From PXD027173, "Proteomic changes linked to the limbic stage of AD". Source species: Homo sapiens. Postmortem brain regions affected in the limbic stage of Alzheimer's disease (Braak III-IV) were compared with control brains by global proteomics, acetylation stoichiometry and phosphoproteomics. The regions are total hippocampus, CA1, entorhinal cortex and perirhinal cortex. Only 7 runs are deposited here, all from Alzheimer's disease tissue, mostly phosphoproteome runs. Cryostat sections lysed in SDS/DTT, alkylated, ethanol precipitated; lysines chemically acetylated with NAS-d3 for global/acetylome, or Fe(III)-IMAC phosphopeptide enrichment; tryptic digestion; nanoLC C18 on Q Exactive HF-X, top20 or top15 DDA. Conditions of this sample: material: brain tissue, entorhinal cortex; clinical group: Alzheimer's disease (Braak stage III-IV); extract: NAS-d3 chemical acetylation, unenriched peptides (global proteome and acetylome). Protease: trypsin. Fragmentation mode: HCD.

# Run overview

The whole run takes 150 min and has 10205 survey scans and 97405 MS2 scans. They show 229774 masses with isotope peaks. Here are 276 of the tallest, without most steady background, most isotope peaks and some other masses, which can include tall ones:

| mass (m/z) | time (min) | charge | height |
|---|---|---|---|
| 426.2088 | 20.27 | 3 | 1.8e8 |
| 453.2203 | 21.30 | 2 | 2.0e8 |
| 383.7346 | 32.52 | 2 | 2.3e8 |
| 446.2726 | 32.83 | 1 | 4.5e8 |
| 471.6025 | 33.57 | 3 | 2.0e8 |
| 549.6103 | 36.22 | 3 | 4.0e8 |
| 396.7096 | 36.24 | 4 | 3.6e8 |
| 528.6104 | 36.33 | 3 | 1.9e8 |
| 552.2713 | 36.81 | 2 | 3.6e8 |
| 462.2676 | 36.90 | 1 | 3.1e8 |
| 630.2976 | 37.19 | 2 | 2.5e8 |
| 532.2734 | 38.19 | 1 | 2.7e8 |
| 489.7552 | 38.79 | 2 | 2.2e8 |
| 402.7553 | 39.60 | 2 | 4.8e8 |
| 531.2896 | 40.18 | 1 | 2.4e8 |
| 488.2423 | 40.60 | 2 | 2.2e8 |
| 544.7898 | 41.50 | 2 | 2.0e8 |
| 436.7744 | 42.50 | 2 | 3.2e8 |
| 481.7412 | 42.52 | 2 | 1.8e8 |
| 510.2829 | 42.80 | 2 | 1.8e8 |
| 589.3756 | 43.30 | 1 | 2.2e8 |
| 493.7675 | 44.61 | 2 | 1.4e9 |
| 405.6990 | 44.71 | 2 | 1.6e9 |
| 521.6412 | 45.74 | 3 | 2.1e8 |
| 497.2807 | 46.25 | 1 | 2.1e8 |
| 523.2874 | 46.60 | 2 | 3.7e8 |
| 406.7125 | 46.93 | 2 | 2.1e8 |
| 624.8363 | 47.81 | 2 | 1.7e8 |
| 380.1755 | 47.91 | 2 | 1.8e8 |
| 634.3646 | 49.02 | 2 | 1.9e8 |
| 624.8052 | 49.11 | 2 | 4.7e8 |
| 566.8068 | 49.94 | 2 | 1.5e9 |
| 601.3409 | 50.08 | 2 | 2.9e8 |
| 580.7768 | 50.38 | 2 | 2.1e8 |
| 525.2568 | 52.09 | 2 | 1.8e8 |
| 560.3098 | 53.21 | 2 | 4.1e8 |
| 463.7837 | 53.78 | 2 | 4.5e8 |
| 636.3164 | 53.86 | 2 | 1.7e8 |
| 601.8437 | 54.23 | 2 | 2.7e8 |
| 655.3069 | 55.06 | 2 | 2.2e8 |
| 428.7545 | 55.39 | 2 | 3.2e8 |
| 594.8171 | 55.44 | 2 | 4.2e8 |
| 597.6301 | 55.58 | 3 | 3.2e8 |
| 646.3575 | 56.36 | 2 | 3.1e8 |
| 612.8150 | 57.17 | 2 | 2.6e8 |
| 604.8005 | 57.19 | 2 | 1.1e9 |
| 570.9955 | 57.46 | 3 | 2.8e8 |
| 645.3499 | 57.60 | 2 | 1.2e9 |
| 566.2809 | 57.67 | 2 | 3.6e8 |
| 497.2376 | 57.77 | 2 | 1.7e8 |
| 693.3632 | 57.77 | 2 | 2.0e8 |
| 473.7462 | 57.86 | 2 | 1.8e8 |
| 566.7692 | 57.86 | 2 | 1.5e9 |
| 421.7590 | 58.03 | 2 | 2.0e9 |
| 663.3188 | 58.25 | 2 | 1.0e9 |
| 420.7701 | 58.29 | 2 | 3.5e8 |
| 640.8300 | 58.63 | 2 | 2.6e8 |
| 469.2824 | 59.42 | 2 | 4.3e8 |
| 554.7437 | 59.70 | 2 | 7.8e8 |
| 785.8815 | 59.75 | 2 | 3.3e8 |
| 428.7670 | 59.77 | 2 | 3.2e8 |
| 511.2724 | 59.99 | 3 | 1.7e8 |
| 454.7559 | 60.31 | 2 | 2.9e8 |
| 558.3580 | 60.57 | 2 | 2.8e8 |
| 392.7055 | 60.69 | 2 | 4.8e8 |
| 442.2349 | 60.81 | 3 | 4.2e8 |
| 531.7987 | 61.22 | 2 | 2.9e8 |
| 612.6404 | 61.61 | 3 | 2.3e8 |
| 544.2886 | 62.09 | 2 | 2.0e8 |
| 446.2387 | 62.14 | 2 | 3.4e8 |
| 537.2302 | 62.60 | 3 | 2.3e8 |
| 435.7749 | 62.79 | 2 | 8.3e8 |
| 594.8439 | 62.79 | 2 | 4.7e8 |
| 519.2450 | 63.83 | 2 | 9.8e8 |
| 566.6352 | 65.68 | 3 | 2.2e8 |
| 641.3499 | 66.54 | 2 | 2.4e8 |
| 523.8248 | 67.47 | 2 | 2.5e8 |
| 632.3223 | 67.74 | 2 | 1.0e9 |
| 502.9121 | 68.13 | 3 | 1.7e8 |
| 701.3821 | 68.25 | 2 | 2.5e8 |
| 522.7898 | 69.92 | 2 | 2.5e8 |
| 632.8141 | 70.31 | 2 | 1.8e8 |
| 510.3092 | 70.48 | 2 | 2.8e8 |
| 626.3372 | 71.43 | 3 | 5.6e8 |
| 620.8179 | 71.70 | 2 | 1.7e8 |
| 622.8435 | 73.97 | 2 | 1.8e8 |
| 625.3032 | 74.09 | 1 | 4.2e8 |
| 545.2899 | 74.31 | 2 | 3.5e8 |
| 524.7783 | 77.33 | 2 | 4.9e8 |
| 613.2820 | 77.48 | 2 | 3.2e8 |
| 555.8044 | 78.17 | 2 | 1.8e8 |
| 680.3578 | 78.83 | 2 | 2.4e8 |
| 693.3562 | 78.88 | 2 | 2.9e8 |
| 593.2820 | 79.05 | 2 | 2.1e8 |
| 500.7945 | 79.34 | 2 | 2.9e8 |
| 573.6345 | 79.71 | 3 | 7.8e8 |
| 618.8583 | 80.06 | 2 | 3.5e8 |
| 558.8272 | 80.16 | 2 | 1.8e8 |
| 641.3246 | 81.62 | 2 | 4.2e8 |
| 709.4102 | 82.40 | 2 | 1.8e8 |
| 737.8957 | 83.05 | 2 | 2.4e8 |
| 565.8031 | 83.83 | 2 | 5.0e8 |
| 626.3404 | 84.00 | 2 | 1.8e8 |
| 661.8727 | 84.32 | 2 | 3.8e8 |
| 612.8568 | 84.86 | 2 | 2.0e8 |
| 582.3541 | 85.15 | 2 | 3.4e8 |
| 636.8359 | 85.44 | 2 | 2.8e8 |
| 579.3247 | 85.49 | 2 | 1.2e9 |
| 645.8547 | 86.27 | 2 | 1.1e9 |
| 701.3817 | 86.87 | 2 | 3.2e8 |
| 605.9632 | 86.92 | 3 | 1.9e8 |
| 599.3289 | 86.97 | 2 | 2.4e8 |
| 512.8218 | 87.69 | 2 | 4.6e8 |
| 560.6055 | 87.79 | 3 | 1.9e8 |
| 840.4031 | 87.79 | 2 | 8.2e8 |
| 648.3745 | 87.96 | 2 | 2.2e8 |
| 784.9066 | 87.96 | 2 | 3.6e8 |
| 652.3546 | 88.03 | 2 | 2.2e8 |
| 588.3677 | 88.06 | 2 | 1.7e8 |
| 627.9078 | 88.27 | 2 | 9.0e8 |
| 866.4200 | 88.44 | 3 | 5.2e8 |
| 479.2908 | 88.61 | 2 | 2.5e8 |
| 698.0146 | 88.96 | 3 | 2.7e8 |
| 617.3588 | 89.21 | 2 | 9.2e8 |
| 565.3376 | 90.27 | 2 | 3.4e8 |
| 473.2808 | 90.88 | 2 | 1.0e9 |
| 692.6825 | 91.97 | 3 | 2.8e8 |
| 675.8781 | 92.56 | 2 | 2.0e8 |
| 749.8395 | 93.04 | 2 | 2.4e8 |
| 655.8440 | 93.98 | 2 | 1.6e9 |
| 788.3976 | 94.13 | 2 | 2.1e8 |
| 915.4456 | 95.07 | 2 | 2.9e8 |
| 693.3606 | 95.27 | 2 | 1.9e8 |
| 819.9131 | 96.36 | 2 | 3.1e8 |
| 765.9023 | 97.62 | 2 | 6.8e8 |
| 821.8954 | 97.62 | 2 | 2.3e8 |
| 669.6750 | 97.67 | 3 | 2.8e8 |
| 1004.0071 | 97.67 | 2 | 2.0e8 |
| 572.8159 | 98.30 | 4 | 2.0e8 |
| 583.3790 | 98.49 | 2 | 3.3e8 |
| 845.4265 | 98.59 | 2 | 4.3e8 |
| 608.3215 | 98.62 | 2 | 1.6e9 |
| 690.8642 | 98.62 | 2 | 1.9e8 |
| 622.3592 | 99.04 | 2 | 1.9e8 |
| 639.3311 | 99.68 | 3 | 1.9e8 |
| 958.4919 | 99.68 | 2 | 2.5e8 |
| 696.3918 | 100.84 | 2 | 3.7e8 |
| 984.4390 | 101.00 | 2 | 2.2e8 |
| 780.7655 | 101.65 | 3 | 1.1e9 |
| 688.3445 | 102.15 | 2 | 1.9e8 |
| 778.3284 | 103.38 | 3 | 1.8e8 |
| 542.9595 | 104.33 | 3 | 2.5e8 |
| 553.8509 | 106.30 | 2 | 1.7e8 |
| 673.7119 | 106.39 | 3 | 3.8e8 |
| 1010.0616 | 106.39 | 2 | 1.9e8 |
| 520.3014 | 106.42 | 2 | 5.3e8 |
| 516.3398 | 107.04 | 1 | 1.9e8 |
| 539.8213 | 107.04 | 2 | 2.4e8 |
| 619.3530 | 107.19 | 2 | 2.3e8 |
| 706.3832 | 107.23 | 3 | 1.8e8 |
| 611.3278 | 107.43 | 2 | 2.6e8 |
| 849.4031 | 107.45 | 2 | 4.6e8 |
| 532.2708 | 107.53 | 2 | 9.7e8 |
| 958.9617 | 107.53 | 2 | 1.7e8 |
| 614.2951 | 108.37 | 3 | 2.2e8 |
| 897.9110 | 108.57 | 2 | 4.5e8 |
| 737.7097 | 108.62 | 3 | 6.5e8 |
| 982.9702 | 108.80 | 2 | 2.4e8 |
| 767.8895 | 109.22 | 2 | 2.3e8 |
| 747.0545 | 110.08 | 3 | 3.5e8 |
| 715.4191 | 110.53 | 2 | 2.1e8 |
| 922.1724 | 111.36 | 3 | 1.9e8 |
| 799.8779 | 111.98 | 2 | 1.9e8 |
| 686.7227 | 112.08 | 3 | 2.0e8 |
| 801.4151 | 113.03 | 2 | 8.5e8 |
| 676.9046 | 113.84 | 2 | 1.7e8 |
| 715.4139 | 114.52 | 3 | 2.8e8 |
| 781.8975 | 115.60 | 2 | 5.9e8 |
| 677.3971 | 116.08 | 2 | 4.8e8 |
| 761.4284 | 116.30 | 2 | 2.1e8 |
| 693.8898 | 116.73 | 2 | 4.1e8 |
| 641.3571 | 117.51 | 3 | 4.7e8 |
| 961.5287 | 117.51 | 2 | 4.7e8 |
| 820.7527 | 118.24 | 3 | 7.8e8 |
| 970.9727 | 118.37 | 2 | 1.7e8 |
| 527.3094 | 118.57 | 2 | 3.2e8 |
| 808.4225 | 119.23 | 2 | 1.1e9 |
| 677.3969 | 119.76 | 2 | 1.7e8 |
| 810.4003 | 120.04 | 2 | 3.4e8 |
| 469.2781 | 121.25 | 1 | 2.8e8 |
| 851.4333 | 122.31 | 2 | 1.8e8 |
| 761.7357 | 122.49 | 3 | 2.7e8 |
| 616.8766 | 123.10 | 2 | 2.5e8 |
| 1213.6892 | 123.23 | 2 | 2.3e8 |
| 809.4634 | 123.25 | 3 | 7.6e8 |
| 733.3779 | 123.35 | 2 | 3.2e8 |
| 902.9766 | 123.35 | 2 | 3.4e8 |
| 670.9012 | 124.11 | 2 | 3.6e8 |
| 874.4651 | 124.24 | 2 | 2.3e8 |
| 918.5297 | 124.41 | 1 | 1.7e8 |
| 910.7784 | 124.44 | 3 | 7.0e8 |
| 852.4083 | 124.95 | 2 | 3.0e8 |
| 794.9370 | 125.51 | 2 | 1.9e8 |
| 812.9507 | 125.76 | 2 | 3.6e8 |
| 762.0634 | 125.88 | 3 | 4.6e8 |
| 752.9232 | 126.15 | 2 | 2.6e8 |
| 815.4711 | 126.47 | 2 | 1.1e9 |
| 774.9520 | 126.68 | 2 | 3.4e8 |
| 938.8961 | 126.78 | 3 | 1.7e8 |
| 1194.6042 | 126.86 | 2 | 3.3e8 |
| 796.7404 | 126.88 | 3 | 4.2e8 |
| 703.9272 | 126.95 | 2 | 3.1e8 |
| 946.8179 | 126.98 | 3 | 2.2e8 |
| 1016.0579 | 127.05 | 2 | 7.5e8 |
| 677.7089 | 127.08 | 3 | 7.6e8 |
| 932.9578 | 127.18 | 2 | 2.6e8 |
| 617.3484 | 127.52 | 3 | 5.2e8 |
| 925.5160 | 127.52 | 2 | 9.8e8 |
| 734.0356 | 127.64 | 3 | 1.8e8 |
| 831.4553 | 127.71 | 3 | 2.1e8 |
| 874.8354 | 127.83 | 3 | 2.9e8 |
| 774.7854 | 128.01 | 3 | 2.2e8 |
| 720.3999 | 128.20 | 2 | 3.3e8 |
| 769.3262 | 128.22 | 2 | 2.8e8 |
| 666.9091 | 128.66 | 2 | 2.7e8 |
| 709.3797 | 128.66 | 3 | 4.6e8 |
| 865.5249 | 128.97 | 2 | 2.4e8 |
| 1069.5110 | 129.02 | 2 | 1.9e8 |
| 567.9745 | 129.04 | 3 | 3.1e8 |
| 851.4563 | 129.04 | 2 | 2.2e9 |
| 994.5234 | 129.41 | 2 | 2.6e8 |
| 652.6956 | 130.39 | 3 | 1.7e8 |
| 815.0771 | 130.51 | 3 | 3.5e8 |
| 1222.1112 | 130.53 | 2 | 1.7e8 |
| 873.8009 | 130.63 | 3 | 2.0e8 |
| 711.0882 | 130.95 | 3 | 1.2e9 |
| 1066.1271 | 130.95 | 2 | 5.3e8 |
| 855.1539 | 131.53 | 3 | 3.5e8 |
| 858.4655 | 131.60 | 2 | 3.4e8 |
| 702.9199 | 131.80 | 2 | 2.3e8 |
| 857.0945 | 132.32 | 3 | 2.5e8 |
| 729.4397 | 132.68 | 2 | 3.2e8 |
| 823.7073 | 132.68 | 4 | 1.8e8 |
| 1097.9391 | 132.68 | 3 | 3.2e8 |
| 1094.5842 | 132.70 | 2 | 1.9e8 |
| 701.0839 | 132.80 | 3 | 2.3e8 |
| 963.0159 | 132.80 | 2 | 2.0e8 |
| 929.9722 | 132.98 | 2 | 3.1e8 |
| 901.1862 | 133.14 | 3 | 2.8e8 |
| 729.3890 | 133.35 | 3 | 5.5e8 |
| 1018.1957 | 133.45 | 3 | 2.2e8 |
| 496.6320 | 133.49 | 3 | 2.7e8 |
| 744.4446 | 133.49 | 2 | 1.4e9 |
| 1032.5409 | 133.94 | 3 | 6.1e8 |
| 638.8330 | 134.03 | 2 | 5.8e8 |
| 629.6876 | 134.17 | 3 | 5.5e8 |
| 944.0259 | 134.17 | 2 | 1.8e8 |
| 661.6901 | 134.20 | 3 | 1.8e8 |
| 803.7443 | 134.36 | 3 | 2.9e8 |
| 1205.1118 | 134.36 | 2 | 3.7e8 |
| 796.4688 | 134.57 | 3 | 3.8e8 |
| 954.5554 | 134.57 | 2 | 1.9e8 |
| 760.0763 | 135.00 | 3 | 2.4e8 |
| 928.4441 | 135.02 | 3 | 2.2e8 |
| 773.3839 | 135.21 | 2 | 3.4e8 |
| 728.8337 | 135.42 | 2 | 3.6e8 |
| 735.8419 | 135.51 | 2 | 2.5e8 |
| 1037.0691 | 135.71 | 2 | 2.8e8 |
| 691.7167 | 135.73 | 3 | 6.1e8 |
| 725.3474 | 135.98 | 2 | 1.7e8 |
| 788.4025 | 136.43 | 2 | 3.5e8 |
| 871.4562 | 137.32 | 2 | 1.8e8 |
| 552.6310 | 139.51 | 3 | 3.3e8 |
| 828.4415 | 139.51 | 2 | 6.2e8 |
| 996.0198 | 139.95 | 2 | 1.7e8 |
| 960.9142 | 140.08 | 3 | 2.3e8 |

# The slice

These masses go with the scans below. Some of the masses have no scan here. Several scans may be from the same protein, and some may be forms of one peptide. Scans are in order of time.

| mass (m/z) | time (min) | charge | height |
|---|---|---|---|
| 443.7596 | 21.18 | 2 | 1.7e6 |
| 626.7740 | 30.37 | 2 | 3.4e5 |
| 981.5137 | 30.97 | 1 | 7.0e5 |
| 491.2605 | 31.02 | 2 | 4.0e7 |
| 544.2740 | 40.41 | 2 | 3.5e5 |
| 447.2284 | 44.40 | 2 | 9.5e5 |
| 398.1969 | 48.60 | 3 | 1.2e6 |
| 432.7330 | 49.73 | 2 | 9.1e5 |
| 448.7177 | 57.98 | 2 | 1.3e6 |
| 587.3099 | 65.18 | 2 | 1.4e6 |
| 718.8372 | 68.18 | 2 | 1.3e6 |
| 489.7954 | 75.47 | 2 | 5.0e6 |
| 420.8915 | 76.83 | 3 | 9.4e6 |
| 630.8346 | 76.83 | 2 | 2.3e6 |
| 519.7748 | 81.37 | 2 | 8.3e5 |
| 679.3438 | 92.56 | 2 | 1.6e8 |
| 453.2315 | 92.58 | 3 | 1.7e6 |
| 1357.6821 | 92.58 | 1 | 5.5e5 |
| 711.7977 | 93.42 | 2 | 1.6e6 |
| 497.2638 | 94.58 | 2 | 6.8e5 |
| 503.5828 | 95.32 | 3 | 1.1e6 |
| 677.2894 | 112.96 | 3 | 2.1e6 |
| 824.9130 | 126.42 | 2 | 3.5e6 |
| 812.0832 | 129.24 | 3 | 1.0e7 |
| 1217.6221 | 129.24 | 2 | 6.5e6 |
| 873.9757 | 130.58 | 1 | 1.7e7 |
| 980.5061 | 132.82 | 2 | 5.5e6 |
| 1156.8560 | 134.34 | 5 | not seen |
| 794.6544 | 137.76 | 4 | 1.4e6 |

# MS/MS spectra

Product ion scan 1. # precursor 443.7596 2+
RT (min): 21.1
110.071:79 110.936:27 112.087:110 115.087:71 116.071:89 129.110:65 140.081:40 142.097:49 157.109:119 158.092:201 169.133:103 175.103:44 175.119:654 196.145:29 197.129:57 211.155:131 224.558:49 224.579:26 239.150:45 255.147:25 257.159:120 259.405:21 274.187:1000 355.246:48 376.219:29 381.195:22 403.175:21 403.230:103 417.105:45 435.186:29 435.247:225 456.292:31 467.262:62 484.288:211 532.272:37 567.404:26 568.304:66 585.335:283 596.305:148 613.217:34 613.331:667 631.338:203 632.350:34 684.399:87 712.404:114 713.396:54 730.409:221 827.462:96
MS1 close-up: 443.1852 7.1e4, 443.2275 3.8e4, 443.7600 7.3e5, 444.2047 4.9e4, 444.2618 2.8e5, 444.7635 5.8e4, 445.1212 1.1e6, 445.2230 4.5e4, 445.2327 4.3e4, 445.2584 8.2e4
Fragment annotation:
y1: 175.119
y2: 274.187
y3: 403.230
y4: 532.272
y5: 631.338
y6: 730.409
b3: 355.246
b4: 484.288
b5: 613.331
b6: 712.404
y1-H2O: 157.109
y1-NH3: 158.092
y2-NH3: 257.159
b2-NH3: 239.150
b4-NH3: 467.262
b5-NH3: 596.305
a4: 456.292
a5: 585.335
a6: 684.399
precursor-NH3++: 435.247
imm R-NH3: 112.087
Peptide candidates:
  RVVEEVR, 0.99

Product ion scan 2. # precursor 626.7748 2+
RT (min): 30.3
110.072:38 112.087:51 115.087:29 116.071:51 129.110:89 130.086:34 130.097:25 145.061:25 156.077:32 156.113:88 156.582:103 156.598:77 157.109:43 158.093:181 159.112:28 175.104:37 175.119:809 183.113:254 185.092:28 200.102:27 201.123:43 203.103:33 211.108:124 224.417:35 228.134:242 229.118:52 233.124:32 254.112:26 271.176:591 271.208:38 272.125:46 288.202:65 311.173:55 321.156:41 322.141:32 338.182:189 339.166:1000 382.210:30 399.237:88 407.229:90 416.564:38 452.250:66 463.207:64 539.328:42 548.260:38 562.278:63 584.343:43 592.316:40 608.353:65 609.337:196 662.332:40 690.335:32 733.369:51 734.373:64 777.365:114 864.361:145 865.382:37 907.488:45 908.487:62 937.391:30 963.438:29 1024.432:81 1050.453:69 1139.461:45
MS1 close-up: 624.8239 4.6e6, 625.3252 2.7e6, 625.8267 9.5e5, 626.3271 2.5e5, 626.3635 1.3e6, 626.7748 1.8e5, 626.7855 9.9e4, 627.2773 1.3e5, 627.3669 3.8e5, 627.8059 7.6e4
Fragment annotation:
y1: 175.119
y3: 463.207
y4: 562.278
y5: 690.335
y6: 777.365
y7: 937.391
y8: 1024.432
y9: 1139.461
b2: 229.118
y1-H2O: 157.109
y1-NH3: 158.093
b2-H2O: 211.108
a2: 201.123
imm R-NH3: 112.087
Peptide candidates:
  IDSC(cam)SQVC(cam)QR, 0.99

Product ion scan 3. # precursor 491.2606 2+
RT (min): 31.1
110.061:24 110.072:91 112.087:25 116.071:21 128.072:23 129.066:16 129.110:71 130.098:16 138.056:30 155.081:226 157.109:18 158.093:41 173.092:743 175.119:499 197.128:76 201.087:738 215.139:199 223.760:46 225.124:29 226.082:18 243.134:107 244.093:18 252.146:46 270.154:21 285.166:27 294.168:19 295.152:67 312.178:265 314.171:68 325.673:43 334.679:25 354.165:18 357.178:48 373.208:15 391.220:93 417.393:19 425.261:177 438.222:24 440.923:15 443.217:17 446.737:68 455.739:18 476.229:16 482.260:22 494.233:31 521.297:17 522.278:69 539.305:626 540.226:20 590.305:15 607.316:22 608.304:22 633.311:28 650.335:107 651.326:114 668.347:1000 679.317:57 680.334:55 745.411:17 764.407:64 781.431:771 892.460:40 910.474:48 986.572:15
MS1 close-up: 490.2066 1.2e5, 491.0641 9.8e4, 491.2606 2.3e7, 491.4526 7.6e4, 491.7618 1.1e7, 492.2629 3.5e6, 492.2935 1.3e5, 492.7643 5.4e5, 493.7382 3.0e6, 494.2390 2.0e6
Fragment annotation:
y1: 175.119
y2: 312.178
y3: 425.261
y4: 539.305
y4++: 270.154
y5: 668.347
y5++: 334.679
y6: 781.431
y6++: 391.220
y7: 910.474
y7++: 455.739
b2: 201.087
b3: 314.171
b4: 443.217
y1-H2O: 157.109
y1-NH3: 158.093
y2-H2O: 294.168
y2-NH3: 295.152
y4-H2O: 521.297
y4-NH3: 522.278
y5-H2O: 650.335
y5-NH3: 651.326
y5-H2O++: 325.673
y6-NH3: 764.407
y7-H2O: 892.460
y7-H2O++: 446.737
b5-NH3: 540.226
a2: 173.092
internal EI-CO: 215.139
internal EI-H2O: 225.124
internal EN-H2O: 226.082
internal EI: 243.134
internal EN: 244.093
internal IEN: 357.178
internal ENLH: 494.233
imm H: 110.072
imm R-NH3: 112.087
Peptide candidates:
  AEIENLHR, 0.99

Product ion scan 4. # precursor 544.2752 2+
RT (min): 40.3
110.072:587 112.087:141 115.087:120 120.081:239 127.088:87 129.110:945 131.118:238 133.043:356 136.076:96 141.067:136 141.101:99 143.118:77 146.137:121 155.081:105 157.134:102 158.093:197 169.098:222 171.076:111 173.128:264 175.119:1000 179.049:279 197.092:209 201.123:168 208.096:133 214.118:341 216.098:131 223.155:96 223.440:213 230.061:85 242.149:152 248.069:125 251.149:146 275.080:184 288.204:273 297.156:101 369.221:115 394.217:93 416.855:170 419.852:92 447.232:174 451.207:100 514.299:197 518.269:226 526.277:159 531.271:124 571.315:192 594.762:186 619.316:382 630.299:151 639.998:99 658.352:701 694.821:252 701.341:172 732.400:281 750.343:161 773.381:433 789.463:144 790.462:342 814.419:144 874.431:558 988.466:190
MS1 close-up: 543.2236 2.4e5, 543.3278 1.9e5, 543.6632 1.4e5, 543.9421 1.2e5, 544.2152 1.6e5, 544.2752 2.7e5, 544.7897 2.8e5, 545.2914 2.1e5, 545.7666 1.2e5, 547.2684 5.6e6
Fragment annotation:
y1: 175.119
y2: 288.204
y4: 514.299
y5: 571.315
y6: 658.352
y7: 773.381
y8: 874.431
y9: 988.466
b2: 214.118
y1-NH3: 158.093
b2-NH3: 197.092
b3-H2O: 297.156
imm R-NH3: 112.087
Peptide candidates:
  VNTDSGPELR, 0.99

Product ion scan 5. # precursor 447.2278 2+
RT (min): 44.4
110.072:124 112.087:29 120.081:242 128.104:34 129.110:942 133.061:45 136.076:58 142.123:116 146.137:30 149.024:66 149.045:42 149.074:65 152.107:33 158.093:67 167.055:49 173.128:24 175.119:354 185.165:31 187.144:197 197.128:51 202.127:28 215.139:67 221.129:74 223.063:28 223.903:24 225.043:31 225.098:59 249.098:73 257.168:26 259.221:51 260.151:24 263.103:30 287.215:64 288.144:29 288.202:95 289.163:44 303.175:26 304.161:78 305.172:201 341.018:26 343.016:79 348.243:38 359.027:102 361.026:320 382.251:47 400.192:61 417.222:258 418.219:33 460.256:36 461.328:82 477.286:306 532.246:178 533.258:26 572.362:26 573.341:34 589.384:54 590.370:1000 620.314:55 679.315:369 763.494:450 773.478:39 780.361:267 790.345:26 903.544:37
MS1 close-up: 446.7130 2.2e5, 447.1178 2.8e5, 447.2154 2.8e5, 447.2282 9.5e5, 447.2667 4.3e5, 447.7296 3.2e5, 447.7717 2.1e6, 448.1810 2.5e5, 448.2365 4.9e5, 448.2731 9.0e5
Fragment annotation:
y1: 175.119
y3: 289.163
y4: 417.222
y5: 532.246
y6: 679.315
y7: 780.361
b2: 215.139
y1-NH3: 158.093
y4-NH3: 400.192
b2-H2O: 197.128
a2: 187.144
imm R-NH3: 112.087
imm F: 120.081
Peptide candidates:
  ITFDQGGR, 0.99

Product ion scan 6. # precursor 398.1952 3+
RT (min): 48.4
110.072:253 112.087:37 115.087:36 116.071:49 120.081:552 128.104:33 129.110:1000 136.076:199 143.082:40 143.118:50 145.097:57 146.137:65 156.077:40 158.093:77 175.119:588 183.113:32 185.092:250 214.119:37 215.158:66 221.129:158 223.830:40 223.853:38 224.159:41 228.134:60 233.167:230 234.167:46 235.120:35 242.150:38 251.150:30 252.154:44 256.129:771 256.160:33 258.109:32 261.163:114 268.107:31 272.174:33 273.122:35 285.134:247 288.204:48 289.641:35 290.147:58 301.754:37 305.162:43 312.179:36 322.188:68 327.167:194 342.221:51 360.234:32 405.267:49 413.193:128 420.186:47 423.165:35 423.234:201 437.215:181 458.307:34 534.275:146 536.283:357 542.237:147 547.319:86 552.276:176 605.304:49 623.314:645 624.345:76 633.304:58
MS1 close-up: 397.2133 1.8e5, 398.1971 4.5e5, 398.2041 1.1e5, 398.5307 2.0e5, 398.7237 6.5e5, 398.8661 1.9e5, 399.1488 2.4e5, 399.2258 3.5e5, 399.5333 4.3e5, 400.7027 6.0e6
Fragment annotation:
y1: 175.119
y2: 322.188
y3: 423.234
y4: 552.276
b2: 285.134
b3: 413.193
b4: 542.237
y1-NH3: 158.093
y2-NH3: 305.162
imm H: 110.072
imm R-NH3: 112.087
imm F: 120.081
Peptide candidates:
  FHQEVETFR, 0.90

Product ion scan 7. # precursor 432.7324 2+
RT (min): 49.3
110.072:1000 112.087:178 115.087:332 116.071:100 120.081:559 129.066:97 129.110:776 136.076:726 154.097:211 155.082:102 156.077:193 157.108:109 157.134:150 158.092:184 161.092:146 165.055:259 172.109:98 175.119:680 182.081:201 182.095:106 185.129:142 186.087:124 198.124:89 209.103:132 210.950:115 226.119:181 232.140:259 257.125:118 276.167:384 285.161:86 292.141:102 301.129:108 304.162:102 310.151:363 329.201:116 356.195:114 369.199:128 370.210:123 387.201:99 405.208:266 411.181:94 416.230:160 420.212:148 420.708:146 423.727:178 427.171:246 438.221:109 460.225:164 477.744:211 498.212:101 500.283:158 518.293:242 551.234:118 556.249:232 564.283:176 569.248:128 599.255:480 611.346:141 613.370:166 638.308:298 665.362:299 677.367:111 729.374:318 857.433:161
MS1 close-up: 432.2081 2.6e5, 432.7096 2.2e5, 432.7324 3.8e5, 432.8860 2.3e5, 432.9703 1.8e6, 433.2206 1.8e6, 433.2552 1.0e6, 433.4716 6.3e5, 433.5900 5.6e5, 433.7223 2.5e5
Fragment annotation:
y1: 175.119
y2: 276.167
y3: 405.208
y4: 518.293
y5: 665.362
y1-H2O: 157.108
y1-NH3: 158.092
y3-H2O: 387.201
y4-H2O: 500.283
b2-H2O: 182.095
a2: 172.109
precursor-H2O++: 423.727
imm R-NH3: 112.087
imm F: 120.081
Peptide candidates:
  QAFLETR, 0.99

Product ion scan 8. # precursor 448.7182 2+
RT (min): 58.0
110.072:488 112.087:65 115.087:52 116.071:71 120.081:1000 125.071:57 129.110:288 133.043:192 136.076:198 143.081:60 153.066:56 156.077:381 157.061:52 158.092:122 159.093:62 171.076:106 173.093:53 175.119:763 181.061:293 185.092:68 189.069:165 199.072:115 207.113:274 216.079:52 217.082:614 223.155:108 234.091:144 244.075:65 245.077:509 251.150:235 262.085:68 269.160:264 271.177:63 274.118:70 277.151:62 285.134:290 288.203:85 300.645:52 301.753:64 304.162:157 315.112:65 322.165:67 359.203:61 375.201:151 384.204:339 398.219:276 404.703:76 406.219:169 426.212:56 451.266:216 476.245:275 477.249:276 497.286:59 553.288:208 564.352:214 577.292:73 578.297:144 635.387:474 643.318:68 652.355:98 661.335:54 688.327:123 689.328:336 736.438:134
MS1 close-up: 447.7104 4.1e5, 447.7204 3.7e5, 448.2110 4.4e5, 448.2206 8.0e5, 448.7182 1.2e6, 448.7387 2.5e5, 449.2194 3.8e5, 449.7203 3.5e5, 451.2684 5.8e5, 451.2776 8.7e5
Fragment annotation:
y1: 156.077
y2: 269.160
y3: 406.219
y4: 553.288
y4++: 277.151
y5: 652.355
b2: 245.077
y2-H2O: 251.150
a2: 217.082
internal VFH: 384.204
internal FHI: 398.219
internal VFHI: 497.286
imm H: 110.072
imm F: 120.081
Peptide candidates:
  DEVFHIH, 0.98

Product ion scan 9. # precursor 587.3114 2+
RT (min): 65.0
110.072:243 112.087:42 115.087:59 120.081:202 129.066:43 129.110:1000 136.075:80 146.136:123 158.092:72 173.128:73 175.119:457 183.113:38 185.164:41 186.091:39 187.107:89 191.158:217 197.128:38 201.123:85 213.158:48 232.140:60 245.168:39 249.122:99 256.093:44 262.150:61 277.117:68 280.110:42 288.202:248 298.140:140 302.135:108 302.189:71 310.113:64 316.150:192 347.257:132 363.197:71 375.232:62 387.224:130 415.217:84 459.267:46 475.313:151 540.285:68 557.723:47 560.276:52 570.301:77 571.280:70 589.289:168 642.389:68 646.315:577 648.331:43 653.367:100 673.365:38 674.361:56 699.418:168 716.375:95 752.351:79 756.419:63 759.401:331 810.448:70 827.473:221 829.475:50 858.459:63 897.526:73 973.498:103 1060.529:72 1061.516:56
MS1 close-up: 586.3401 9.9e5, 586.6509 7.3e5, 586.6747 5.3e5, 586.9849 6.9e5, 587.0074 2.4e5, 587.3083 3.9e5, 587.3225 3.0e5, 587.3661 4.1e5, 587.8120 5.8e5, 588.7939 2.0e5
Fragment annotation:
y1: 175.119
y2: 262.150
y3: 363.197
y5: 589.289
y6: 646.315
y7: 759.401
y8: 858.459
y9: 973.498
y10: 1060.529
b2: 201.123
b3: 316.150
b4: 415.217
y1-NH3: 158.092
y5-H2O: 571.280
b2-H2O: 183.113
b3-H2O: 298.140
a2: 173.128
a4: 387.224
internal SDV: 302.135
imm R-NH3: 112.087
Peptide candidates:
  LSDVLGPETSR, 0.99

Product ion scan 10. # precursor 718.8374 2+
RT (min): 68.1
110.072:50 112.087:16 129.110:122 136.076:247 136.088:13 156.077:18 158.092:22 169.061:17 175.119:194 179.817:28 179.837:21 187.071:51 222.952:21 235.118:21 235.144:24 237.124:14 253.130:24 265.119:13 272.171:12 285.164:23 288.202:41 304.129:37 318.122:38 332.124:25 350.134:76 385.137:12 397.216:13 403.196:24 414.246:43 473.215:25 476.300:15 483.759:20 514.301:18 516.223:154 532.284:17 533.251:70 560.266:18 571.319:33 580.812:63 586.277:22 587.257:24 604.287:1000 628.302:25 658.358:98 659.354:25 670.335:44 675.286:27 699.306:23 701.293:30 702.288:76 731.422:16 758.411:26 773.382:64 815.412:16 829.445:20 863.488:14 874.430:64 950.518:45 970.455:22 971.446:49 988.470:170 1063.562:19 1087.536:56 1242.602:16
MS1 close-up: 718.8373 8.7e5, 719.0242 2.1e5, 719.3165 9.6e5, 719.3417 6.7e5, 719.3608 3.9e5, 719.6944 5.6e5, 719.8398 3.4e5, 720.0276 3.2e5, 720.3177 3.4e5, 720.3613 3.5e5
Relative to scan 4, this peptide measures about 349.12 Da heavier. Recurring here: scan 4's y1, y2, y4, y5, y6, y7, y8 and y9.
Fragment annotation:
y1: 175.119
y2: 288.202
y4: 514.301
y5: 571.319
y6: 658.358
y7: 773.382
y8: 874.430
y9: 988.470
y10: 1087.536
b2: 187.071
b3: 350.134
y1-NH3: 158.092
y9-H2O: 970.455
y9-NH3: 971.446
b2-H2O: 169.061
b3-H2O: 332.124
imm R-NH3: 112.087
imm Y: 136.076
Peptide candidates:
  EGYVNTDSGPELR, 0.99

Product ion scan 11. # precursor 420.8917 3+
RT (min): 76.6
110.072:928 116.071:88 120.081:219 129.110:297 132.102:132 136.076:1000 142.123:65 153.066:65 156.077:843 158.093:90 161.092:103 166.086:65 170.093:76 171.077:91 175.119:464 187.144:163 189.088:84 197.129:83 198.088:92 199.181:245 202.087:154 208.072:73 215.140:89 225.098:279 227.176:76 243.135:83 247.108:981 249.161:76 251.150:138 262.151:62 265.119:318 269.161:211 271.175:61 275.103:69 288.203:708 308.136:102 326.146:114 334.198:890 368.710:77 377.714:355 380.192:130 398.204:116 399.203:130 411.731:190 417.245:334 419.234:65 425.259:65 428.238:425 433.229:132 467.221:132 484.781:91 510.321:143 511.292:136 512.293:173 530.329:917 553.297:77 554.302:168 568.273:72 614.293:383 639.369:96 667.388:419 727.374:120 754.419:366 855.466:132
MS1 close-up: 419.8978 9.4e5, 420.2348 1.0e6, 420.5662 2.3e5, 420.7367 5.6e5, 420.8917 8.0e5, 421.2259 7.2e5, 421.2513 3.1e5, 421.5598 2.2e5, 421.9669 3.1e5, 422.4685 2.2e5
Fragment annotation:
y1: 175.119
y2: 288.203
y3: 417.245
y4: 530.329
y5: 667.388
y5++: 334.198
y6: 754.419
y6++: 377.714
y7: 855.466
y7++: 428.238
y8++: 484.781
y1-NH3: 158.093
y2-NH3: 271.175
y6-H2O++: 368.710
y7-H2O++: 419.234
b2-H2O: 275.103
a2: 265.119
internal TS-CO: 161.092
internal TS-H2O: 171.077
internal LT-CO: 187.144
internal TS: 189.088
internal LT-H2O: 197.129
internal LT: 215.140
internal SH: 225.098
internal LE: 243.135
internal HL: 251.150
internal TSH-H2O: 308.136
internal TSH: 326.146
internal HLE: 380.192
imm H: 110.072
imm Y: 136.076
Peptide candidates:
  EYLTSHLEIR, 0.99

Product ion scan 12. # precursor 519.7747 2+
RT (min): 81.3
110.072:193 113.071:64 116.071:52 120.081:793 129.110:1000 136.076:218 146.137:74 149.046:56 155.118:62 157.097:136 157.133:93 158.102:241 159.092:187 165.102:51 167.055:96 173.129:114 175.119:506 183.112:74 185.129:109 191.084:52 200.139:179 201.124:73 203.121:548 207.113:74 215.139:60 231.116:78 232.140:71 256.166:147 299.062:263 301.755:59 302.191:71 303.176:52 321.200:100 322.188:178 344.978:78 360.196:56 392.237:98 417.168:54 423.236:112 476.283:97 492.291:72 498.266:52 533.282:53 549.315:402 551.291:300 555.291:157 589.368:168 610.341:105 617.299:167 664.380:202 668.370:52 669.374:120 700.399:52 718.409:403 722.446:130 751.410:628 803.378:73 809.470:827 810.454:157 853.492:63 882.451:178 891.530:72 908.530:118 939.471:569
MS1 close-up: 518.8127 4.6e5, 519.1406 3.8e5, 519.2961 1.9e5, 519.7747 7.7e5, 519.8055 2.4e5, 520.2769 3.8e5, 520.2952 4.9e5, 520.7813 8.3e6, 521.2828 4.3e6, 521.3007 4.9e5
Fragment annotation:
y1: 175.119
y2: 322.188
y3: 423.236
y4: 551.291
y5: 664.380
y6: 751.410
y7: 882.451
y8: 939.471
b2: 157.097
y4-H2O: 533.282
imm F: 120.081
Peptide candidates:
  VGMSIQTFR, 0.99

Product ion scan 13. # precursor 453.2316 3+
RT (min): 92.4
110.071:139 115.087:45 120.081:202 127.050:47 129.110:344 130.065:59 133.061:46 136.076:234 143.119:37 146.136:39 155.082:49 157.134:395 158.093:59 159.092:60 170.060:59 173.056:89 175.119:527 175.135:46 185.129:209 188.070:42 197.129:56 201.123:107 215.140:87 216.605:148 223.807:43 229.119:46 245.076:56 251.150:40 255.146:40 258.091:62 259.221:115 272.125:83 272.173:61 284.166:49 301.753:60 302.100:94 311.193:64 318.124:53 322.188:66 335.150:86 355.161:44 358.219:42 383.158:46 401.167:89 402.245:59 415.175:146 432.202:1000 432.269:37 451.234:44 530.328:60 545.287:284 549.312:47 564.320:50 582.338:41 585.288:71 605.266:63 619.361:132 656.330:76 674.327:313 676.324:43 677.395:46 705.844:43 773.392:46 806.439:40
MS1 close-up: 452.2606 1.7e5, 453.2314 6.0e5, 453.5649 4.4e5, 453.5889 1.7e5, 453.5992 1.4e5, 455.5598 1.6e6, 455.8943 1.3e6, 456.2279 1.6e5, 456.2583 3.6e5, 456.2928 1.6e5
Fragment annotation:
y1: 175.119
y2: 335.150
y3: 432.202
y3++: 216.605
y4: 545.287
y5: 674.327
y6: 773.392
b2: 185.129
b6: 585.288
y1-NH3: 158.093
y2-NH3: 318.124
y3-NH3: 415.175
a2: 157.134
internal GD: 173.056
internal EV-CO: 201.123
internal EV: 229.119
internal DE: 245.076
internal PC(cam): 258.091
internal VGD: 272.125
internal GDE: 302.100
internal VGDE: 401.167
Peptide candidates:
  ALVGDEVELPC(cam)R, 0.99

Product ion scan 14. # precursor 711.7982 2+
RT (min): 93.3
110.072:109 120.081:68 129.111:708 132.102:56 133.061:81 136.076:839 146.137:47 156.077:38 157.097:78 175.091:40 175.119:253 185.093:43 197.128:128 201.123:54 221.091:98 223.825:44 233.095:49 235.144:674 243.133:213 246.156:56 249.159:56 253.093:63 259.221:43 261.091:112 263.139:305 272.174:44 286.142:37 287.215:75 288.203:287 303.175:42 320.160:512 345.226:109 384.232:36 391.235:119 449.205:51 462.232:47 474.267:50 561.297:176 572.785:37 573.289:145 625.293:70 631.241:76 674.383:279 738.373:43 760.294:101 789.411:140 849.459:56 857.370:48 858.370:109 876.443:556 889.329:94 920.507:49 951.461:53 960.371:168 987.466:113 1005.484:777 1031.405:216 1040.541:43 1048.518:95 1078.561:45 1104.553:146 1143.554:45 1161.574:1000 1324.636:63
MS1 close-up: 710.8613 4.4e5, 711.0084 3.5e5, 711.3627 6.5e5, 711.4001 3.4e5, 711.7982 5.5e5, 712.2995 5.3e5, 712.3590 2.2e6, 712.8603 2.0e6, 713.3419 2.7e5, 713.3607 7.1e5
Fragment annotation:
y1: 132.102
b2: 253.093
b5: 631.241
b6: 760.294
b7: 889.329
b8: 960.371
b9: 1031.405
y2-H2O: 243.133
imm H: 110.072
imm Y: 136.076
Peptide candidates:
  DHSYQEEAAMEL, 0.85

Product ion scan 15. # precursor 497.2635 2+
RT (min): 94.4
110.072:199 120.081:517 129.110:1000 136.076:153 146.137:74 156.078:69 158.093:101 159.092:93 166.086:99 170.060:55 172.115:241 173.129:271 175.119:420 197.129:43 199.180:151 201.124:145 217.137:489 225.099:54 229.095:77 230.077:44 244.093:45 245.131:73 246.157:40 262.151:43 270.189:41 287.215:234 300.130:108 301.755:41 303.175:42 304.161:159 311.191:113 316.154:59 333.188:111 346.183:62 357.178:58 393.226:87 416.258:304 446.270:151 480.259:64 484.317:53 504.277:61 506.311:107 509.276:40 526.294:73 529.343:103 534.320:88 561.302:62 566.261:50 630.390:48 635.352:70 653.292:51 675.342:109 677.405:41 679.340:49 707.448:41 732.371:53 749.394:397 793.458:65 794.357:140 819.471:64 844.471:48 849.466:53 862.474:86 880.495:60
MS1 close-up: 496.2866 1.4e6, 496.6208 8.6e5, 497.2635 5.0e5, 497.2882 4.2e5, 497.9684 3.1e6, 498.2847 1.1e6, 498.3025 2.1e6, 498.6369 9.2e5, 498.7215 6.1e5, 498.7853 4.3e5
Fragment annotation:
y1: 175.119
y2: 246.157
y3: 393.226
y4: 506.311
y5: 635.352
y6: 749.394
y7: 862.474
b2: 245.131
y1-NH3: 158.093
y6-NH3: 732.371
y7-H2O: 844.471
a2: 217.137
internal LNE: 357.178
imm F: 120.081
Peptide candidates:
  MLNELFAR, 0.99

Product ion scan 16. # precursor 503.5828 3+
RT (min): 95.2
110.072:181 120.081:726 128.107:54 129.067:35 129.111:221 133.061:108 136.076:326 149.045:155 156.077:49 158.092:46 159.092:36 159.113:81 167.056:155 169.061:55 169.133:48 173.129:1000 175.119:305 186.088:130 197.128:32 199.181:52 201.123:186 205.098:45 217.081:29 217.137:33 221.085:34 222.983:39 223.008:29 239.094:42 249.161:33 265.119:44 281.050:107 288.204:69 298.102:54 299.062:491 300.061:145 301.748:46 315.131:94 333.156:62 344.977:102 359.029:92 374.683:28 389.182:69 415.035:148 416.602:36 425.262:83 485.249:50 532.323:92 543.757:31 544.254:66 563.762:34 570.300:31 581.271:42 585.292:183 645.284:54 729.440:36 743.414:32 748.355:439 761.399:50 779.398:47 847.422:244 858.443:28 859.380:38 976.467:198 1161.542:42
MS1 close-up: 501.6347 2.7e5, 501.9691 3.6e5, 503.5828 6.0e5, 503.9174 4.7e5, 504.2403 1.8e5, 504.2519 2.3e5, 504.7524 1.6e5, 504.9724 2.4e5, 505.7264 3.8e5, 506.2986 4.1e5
Fragment annotation:
y1: 175.119
y2: 288.204
y3: 425.262
y4: 585.292
y5: 748.355
y5++: 374.683
y6: 847.422
y7: 976.467
y9: 1161.542
y9++: 581.271
b2: 201.123
y1-NH3: 158.092
y8-H2O++: 543.757
y8-NH3++: 544.254
b6-NH3: 645.284
a2: 173.129
internal GQ: 186.088
internal FG: 205.098
internal GQE: 315.131
internal FGQ: 333.156
imm H: 110.072
imm F: 120.081
imm Y: 136.076
Peptide candidates:
  SLFGQEVYC(cam)HLR, 0.99

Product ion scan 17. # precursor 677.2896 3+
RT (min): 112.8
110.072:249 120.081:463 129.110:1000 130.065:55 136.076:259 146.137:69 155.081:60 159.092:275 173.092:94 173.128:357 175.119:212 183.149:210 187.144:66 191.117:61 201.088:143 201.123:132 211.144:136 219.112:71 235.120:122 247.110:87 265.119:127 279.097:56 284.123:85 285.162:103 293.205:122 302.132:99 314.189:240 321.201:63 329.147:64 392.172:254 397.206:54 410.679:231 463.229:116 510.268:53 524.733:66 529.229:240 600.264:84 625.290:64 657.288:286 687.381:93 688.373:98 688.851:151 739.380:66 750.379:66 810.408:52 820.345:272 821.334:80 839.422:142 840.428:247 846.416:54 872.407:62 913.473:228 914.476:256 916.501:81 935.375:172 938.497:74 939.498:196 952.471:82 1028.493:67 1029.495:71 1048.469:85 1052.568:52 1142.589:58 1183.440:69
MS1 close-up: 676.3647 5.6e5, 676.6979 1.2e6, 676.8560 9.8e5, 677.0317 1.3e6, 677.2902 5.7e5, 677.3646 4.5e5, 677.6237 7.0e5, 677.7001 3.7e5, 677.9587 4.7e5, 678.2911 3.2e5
Fragment annotation:
y1: 175.119
y3: 392.172
y4: 529.229
y4++: 265.119
y5: 600.264
y6: 657.288
y6++: 329.147
y7: 820.345
y7++: 410.679
y8: 935.375
y9: 1048.469
y9++: 524.733
imm H: 110.072
imm F: 120.081
imm Y: 136.076
imm W: 159.092
Peptide candidates:
  C(cam)KFAEWC(cam)LDYGAHGC(cam)R, 0.99

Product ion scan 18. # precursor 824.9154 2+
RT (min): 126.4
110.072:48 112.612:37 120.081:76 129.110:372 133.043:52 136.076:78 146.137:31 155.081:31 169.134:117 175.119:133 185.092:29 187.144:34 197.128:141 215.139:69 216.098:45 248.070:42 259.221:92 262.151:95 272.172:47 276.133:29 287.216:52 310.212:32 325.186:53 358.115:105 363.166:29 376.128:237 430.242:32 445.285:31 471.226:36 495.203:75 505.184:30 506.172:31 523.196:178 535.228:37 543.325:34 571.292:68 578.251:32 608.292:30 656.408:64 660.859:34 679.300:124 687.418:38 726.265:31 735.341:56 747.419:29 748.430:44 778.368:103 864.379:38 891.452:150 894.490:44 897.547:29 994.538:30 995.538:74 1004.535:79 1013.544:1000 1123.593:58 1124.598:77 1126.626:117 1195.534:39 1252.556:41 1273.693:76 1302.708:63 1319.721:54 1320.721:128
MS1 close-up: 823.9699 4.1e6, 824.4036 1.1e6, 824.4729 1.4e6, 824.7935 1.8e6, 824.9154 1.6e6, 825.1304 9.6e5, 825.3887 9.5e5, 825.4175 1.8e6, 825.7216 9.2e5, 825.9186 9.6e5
Fragment annotation:
y1: 175.119
y2: 272.172
y4: 430.242
y5: 543.325
y6: 656.408
y9: 1013.544
y10: 1126.626
y11: 1273.693
b2: 248.070
b3: 376.128
b4: 523.196
b7: 864.379
y9-H2O: 995.538
b3-H2O: 358.115
b4-H2O: 505.184
b4-NH3: 506.172
a1: 133.043
a4: 495.203
internal SQ: 216.098
internal QF: 276.133
internal SQF: 363.166
internal IPME: 471.226
imm F: 120.081
Peptide candidates:
  C(cam)SQFIPMEIISAPR, 0.99

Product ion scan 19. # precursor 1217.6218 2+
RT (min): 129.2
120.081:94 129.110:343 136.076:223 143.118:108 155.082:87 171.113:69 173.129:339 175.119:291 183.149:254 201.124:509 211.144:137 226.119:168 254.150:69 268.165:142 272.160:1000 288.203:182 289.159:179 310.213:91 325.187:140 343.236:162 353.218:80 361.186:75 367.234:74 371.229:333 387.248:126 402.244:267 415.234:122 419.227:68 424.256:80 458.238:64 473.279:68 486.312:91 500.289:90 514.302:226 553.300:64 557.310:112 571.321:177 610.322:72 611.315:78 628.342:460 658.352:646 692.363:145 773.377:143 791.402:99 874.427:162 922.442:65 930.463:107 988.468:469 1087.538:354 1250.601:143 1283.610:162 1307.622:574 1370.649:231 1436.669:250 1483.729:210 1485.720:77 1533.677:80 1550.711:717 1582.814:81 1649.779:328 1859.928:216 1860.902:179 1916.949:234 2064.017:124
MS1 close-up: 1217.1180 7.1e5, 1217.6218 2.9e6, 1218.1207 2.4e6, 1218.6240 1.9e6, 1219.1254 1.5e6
Relative to scan 10, this peptide measures about 997.57 Da heavier. Shared peaks include that scan's y2, y4, y5, y6, y7, y8, y9 and y10.
Fragment annotation:
y1: 175.119
y2: 288.203
y4: 514.302
y5: 571.321
y6: 658.352
y7: 773.377
y8: 874.427
y9: 988.468
y10: 1087.538
y11: 1250.601
y12: 1307.622
y13: 1436.669
y14: 1550.711
y15: 1649.779
y17: 1859.928
y17++: 930.463
y18: 1916.949
y19: 2064.017
b2: 201.124
b3: 272.160
b4: 371.229
y14-NH3: 1533.677
b3-H2O: 254.150
b4-H2O: 353.218
b5-H2O: 500.289
b6-H2O: 557.310
a2: 173.129
a4: 343.236
internal AV-CO: 143.118
internal GP: 155.082
internal AV: 171.113
internal PI-CO: 183.149
internal PI: 211.144
internal GPI: 268.165
internal PIV: 310.213
internal GPIV: 367.234
internal FGPI: 415.234
internal PIVN: 424.256
internal PIVNE: 553.300
internal PIVNEG: 610.322
imm F: 120.081
imm Y: 136.076
Peptide candidates:
  SIAVFGPIVNEGYVNTDSGPELR, 0.99

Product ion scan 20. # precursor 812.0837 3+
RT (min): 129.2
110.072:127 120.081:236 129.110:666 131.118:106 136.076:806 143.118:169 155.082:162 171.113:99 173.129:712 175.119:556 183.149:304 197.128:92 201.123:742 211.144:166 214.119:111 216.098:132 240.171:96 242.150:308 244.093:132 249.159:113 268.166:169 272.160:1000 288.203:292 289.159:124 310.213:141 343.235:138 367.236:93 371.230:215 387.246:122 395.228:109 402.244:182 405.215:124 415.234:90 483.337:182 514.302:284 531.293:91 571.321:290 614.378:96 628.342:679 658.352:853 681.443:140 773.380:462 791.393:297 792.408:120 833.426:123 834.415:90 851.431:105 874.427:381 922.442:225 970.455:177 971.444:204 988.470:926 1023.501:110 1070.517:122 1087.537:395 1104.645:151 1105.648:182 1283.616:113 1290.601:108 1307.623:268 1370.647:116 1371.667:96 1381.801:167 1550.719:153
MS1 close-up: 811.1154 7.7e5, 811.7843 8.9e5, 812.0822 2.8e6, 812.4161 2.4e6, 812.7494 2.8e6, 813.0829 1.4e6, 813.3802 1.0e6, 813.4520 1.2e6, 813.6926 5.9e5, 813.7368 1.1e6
Same neutral mass as scan 19, at another charge and at about the same time. Shared peaks include scan 19's y5, y6, y7, y8, y9, y10, y12 and y14.
Fragment annotation:
y1: 175.119
y2: 288.203
y4: 514.302
y5: 571.321
y6: 658.352
y7: 773.380
y8: 874.427
y9: 988.470
y10: 1087.537
y12: 1307.623
y14: 1550.719
b2: 201.123
b3: 272.160
b4: 371.230
y9-H2O: 970.455
y9-NH3: 971.444
y10-NH3: 1070.517
y12-NH3: 1290.601
y19-H2O++: 1023.501
a2: 173.129
a4: 343.235
internal AV-CO: 143.118
internal GP: 155.082
internal AV: 171.113
internal PI-CO: 183.149
internal PI: 211.144
internal VN: 214.119
internal NT: 216.098
internal NE: 244.093
internal GPI: 268.166
internal PIV: 310.213
internal GPIV: 367.236
internal FGPI: 415.234
imm F: 120.081
imm Y: 136.076
Peptide candidates:
  SIAVFGPIVNEGYVNTDSGPELR, 0.99

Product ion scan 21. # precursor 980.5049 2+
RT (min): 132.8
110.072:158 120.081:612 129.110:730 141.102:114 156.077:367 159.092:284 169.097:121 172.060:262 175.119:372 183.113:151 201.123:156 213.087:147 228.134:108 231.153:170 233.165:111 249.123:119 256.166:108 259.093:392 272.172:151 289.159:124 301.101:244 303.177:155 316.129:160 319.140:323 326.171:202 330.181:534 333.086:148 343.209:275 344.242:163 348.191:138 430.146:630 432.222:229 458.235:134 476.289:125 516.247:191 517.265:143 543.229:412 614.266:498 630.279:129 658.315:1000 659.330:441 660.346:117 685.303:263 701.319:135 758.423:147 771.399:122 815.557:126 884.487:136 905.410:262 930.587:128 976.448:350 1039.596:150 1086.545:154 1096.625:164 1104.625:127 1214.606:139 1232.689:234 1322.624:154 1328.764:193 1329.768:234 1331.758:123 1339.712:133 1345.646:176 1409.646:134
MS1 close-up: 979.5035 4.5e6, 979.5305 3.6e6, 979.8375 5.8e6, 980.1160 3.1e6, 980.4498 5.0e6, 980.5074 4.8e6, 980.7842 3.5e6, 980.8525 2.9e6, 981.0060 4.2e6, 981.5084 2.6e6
Fragment annotation:
y1: 156.077
y2: 319.140
y3: 432.222
y7: 758.423
y10: 1039.596
y11: 1096.625
y14: 1339.712
b2: 201.123
b3: 348.191
b2-H2O: 183.113
b3-H2O: 330.181
internal AVG: 228.134
internal C(cam)GD: 333.086
imm H: 110.072
imm F: 120.081
Peptide candidates:
  VTFLC(cam)GDAGPLAVGAVIYH, 0.95

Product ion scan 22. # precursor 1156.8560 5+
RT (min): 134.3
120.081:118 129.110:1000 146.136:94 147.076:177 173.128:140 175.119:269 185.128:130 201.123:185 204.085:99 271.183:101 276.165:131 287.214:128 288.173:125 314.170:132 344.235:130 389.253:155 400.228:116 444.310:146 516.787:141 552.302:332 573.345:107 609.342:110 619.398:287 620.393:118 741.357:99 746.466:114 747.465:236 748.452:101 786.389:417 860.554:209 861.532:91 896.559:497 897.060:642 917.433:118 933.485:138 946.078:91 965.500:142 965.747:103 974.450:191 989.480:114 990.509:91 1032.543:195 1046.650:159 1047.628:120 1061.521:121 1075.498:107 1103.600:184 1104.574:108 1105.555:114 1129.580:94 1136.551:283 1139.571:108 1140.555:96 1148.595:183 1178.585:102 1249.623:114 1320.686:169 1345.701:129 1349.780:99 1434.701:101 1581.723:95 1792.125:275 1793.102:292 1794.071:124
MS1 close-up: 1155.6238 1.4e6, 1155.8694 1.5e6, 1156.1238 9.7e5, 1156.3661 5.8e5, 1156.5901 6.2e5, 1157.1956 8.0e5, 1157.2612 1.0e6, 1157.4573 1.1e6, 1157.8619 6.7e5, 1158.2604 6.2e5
Fragment annotation: -
Peptide candidates: none found

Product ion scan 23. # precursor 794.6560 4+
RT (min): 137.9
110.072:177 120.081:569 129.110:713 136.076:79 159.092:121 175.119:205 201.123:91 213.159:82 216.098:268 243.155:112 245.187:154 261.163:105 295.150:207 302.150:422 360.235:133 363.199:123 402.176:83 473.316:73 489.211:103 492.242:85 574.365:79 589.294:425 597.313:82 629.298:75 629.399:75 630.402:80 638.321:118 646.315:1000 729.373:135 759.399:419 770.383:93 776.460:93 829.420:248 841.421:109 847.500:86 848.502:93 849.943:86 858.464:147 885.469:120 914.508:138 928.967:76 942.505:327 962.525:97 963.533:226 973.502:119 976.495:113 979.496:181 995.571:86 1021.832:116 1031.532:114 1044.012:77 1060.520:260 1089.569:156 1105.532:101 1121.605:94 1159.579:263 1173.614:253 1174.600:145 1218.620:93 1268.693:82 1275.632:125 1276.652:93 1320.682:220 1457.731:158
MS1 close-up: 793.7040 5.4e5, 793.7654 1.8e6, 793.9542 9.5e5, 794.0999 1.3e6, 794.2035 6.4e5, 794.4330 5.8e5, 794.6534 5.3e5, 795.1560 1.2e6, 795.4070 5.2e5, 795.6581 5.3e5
Relative to scan 9, the neutral mass is about 2001.99 Da heavier. Recurring here: that scan's y1, y3, y5, y6, y7, y8, y9 and y10.
Fragment annotation:
y1: 175.119
y3: 363.199
y4: 492.242
y5: 589.294
y5++: 295.150
y6: 646.315
y7: 759.399
y8: 858.464
y9: 973.502
y10: 1060.520
y11: 1173.614
y12: 1320.682
y13: 1457.731
y13++: 729.373
y16++: 849.943
y17++: 885.469
y19++: 979.496
y20++: 1044.012
b7: 829.420
b8: 942.505
b9: 1089.569
b10: 1218.620
b11: 1275.632
b11++: 638.321
b21++: 1159.579
y6-NH3: 629.298
y16-NH3++: 841.421
a8: 914.508
internal SL: 201.123
internal VL: 213.159
imm H: 110.072
imm F: 120.081
imm Y: 136.076
Peptide candidates:
  IPDRPYSLFEGMAGAIHFLSDVLGPETSR, 0.99

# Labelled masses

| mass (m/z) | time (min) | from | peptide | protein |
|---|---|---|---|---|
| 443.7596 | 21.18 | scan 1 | RVVEEVR | ALDH1L1 (or a close relative) |
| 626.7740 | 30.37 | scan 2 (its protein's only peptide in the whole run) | IDSC(cam)SQVC(cam)QR | MAP4 (rests on one peptide) |
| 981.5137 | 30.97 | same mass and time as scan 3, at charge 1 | AEIENLHR | MOG |
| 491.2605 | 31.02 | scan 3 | AEIENLHR | MOG |
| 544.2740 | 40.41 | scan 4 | VNTDSGPELR | SYNGR3 |
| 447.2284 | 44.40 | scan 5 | ITFDQGGR | SORT1 |
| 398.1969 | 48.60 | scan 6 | FHQEVETFR | ICA1 |
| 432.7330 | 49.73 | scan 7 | QAFLETR | ADCY8 |
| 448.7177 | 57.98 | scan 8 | DEVFHIH | NCKAP1 |
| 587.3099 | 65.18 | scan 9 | LSDVLGPETSR | LANCL2 |
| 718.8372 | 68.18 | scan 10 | EGYVNTDSGPELR | SYNGR3 |
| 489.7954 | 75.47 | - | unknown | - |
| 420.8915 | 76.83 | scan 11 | EYLTSHLEIR | NCKAP1 |
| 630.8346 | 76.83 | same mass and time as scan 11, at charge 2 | EYLTSHLEIR | NCKAP1 |
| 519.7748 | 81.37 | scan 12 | VGMSIQTFR | ALDH1L1 |
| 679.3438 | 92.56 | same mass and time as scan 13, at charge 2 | ALVGDEVELPC(cam)R | MOG |
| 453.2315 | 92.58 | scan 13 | ALVGDEVELPC(cam)R | MOG |
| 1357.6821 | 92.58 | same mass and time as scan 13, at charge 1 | ALVGDEVELPC(cam)R | MOG |
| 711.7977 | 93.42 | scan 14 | DHSYQEEAAMEL | MOG |
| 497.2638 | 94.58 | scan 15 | MLNELFAR | ADCY8 |
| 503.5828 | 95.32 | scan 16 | SLFGQEVYC(cam)HLR | ALDH1L1 |
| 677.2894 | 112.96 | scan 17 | C(cam)KFAEWC(cam)LDYGAHGC(cam)R | LANCL2 |
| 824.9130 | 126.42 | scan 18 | C(cam)SQFIPMEIISAPR | ALDH1L1 |
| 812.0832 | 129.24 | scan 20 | SIAVFGPIVNEGYVNTDSGPELR | SYNGR3 |
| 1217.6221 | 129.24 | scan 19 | SIAVFGPIVNEGYVNTDSGPELR | SYNGR3 |
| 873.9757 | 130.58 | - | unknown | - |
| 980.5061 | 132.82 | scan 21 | VTFLC(cam)GDAGPLAVGAVIYH | LANCL2 |
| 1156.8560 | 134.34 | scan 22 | unknown | - |
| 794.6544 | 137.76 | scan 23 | IPDRPYSLFEGMAGAIHFLSDVLGPETSR | LANCL2 |

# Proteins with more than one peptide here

- Scans 1, 12, 16 and 18: 4 peptides of Cytosolic 10-formyltetrahydrofolate dehydrogenase (ALDH1L1, O75891). These scans cover residues 9-20, 86-99, 523-531 and 726-732 of its 902 residues. 1 of the peptides could also come from a close relative.
- Scans 3, 13 and 14: 3 peptides of Myelin-oligodendrocyte glycoprotein (MOG, Q16653). These scans cover residues 43-54, 131-142 and 188-195 of its 247 residues.
- Scans 4, 10, 19 and 20: 3 peptides of Synaptogyrin-3 (SYNGR3, O43761). These scans cover residues 36-58 of its 229 residues.
- Scans 7 and 15: 2 peptides of Adenylate cyclase type 8 (ADCY8, P40145). These scans cover residues 348-354 and 438-445 of its 1251 residues.
- Scans 8 and 11: 2 peptides of Nck-associated protein 1 (NCKAP1, Q9Y2A7). These scans cover residues 298-304 and 706-715 of its 1128 residues.
- Scans 9, 17, 21 and 23: 4 peptides of LanC-like protein 2 (LANCL2, Q9NS86). These scans cover residues 145-163 and 394-438 of its 450 residues.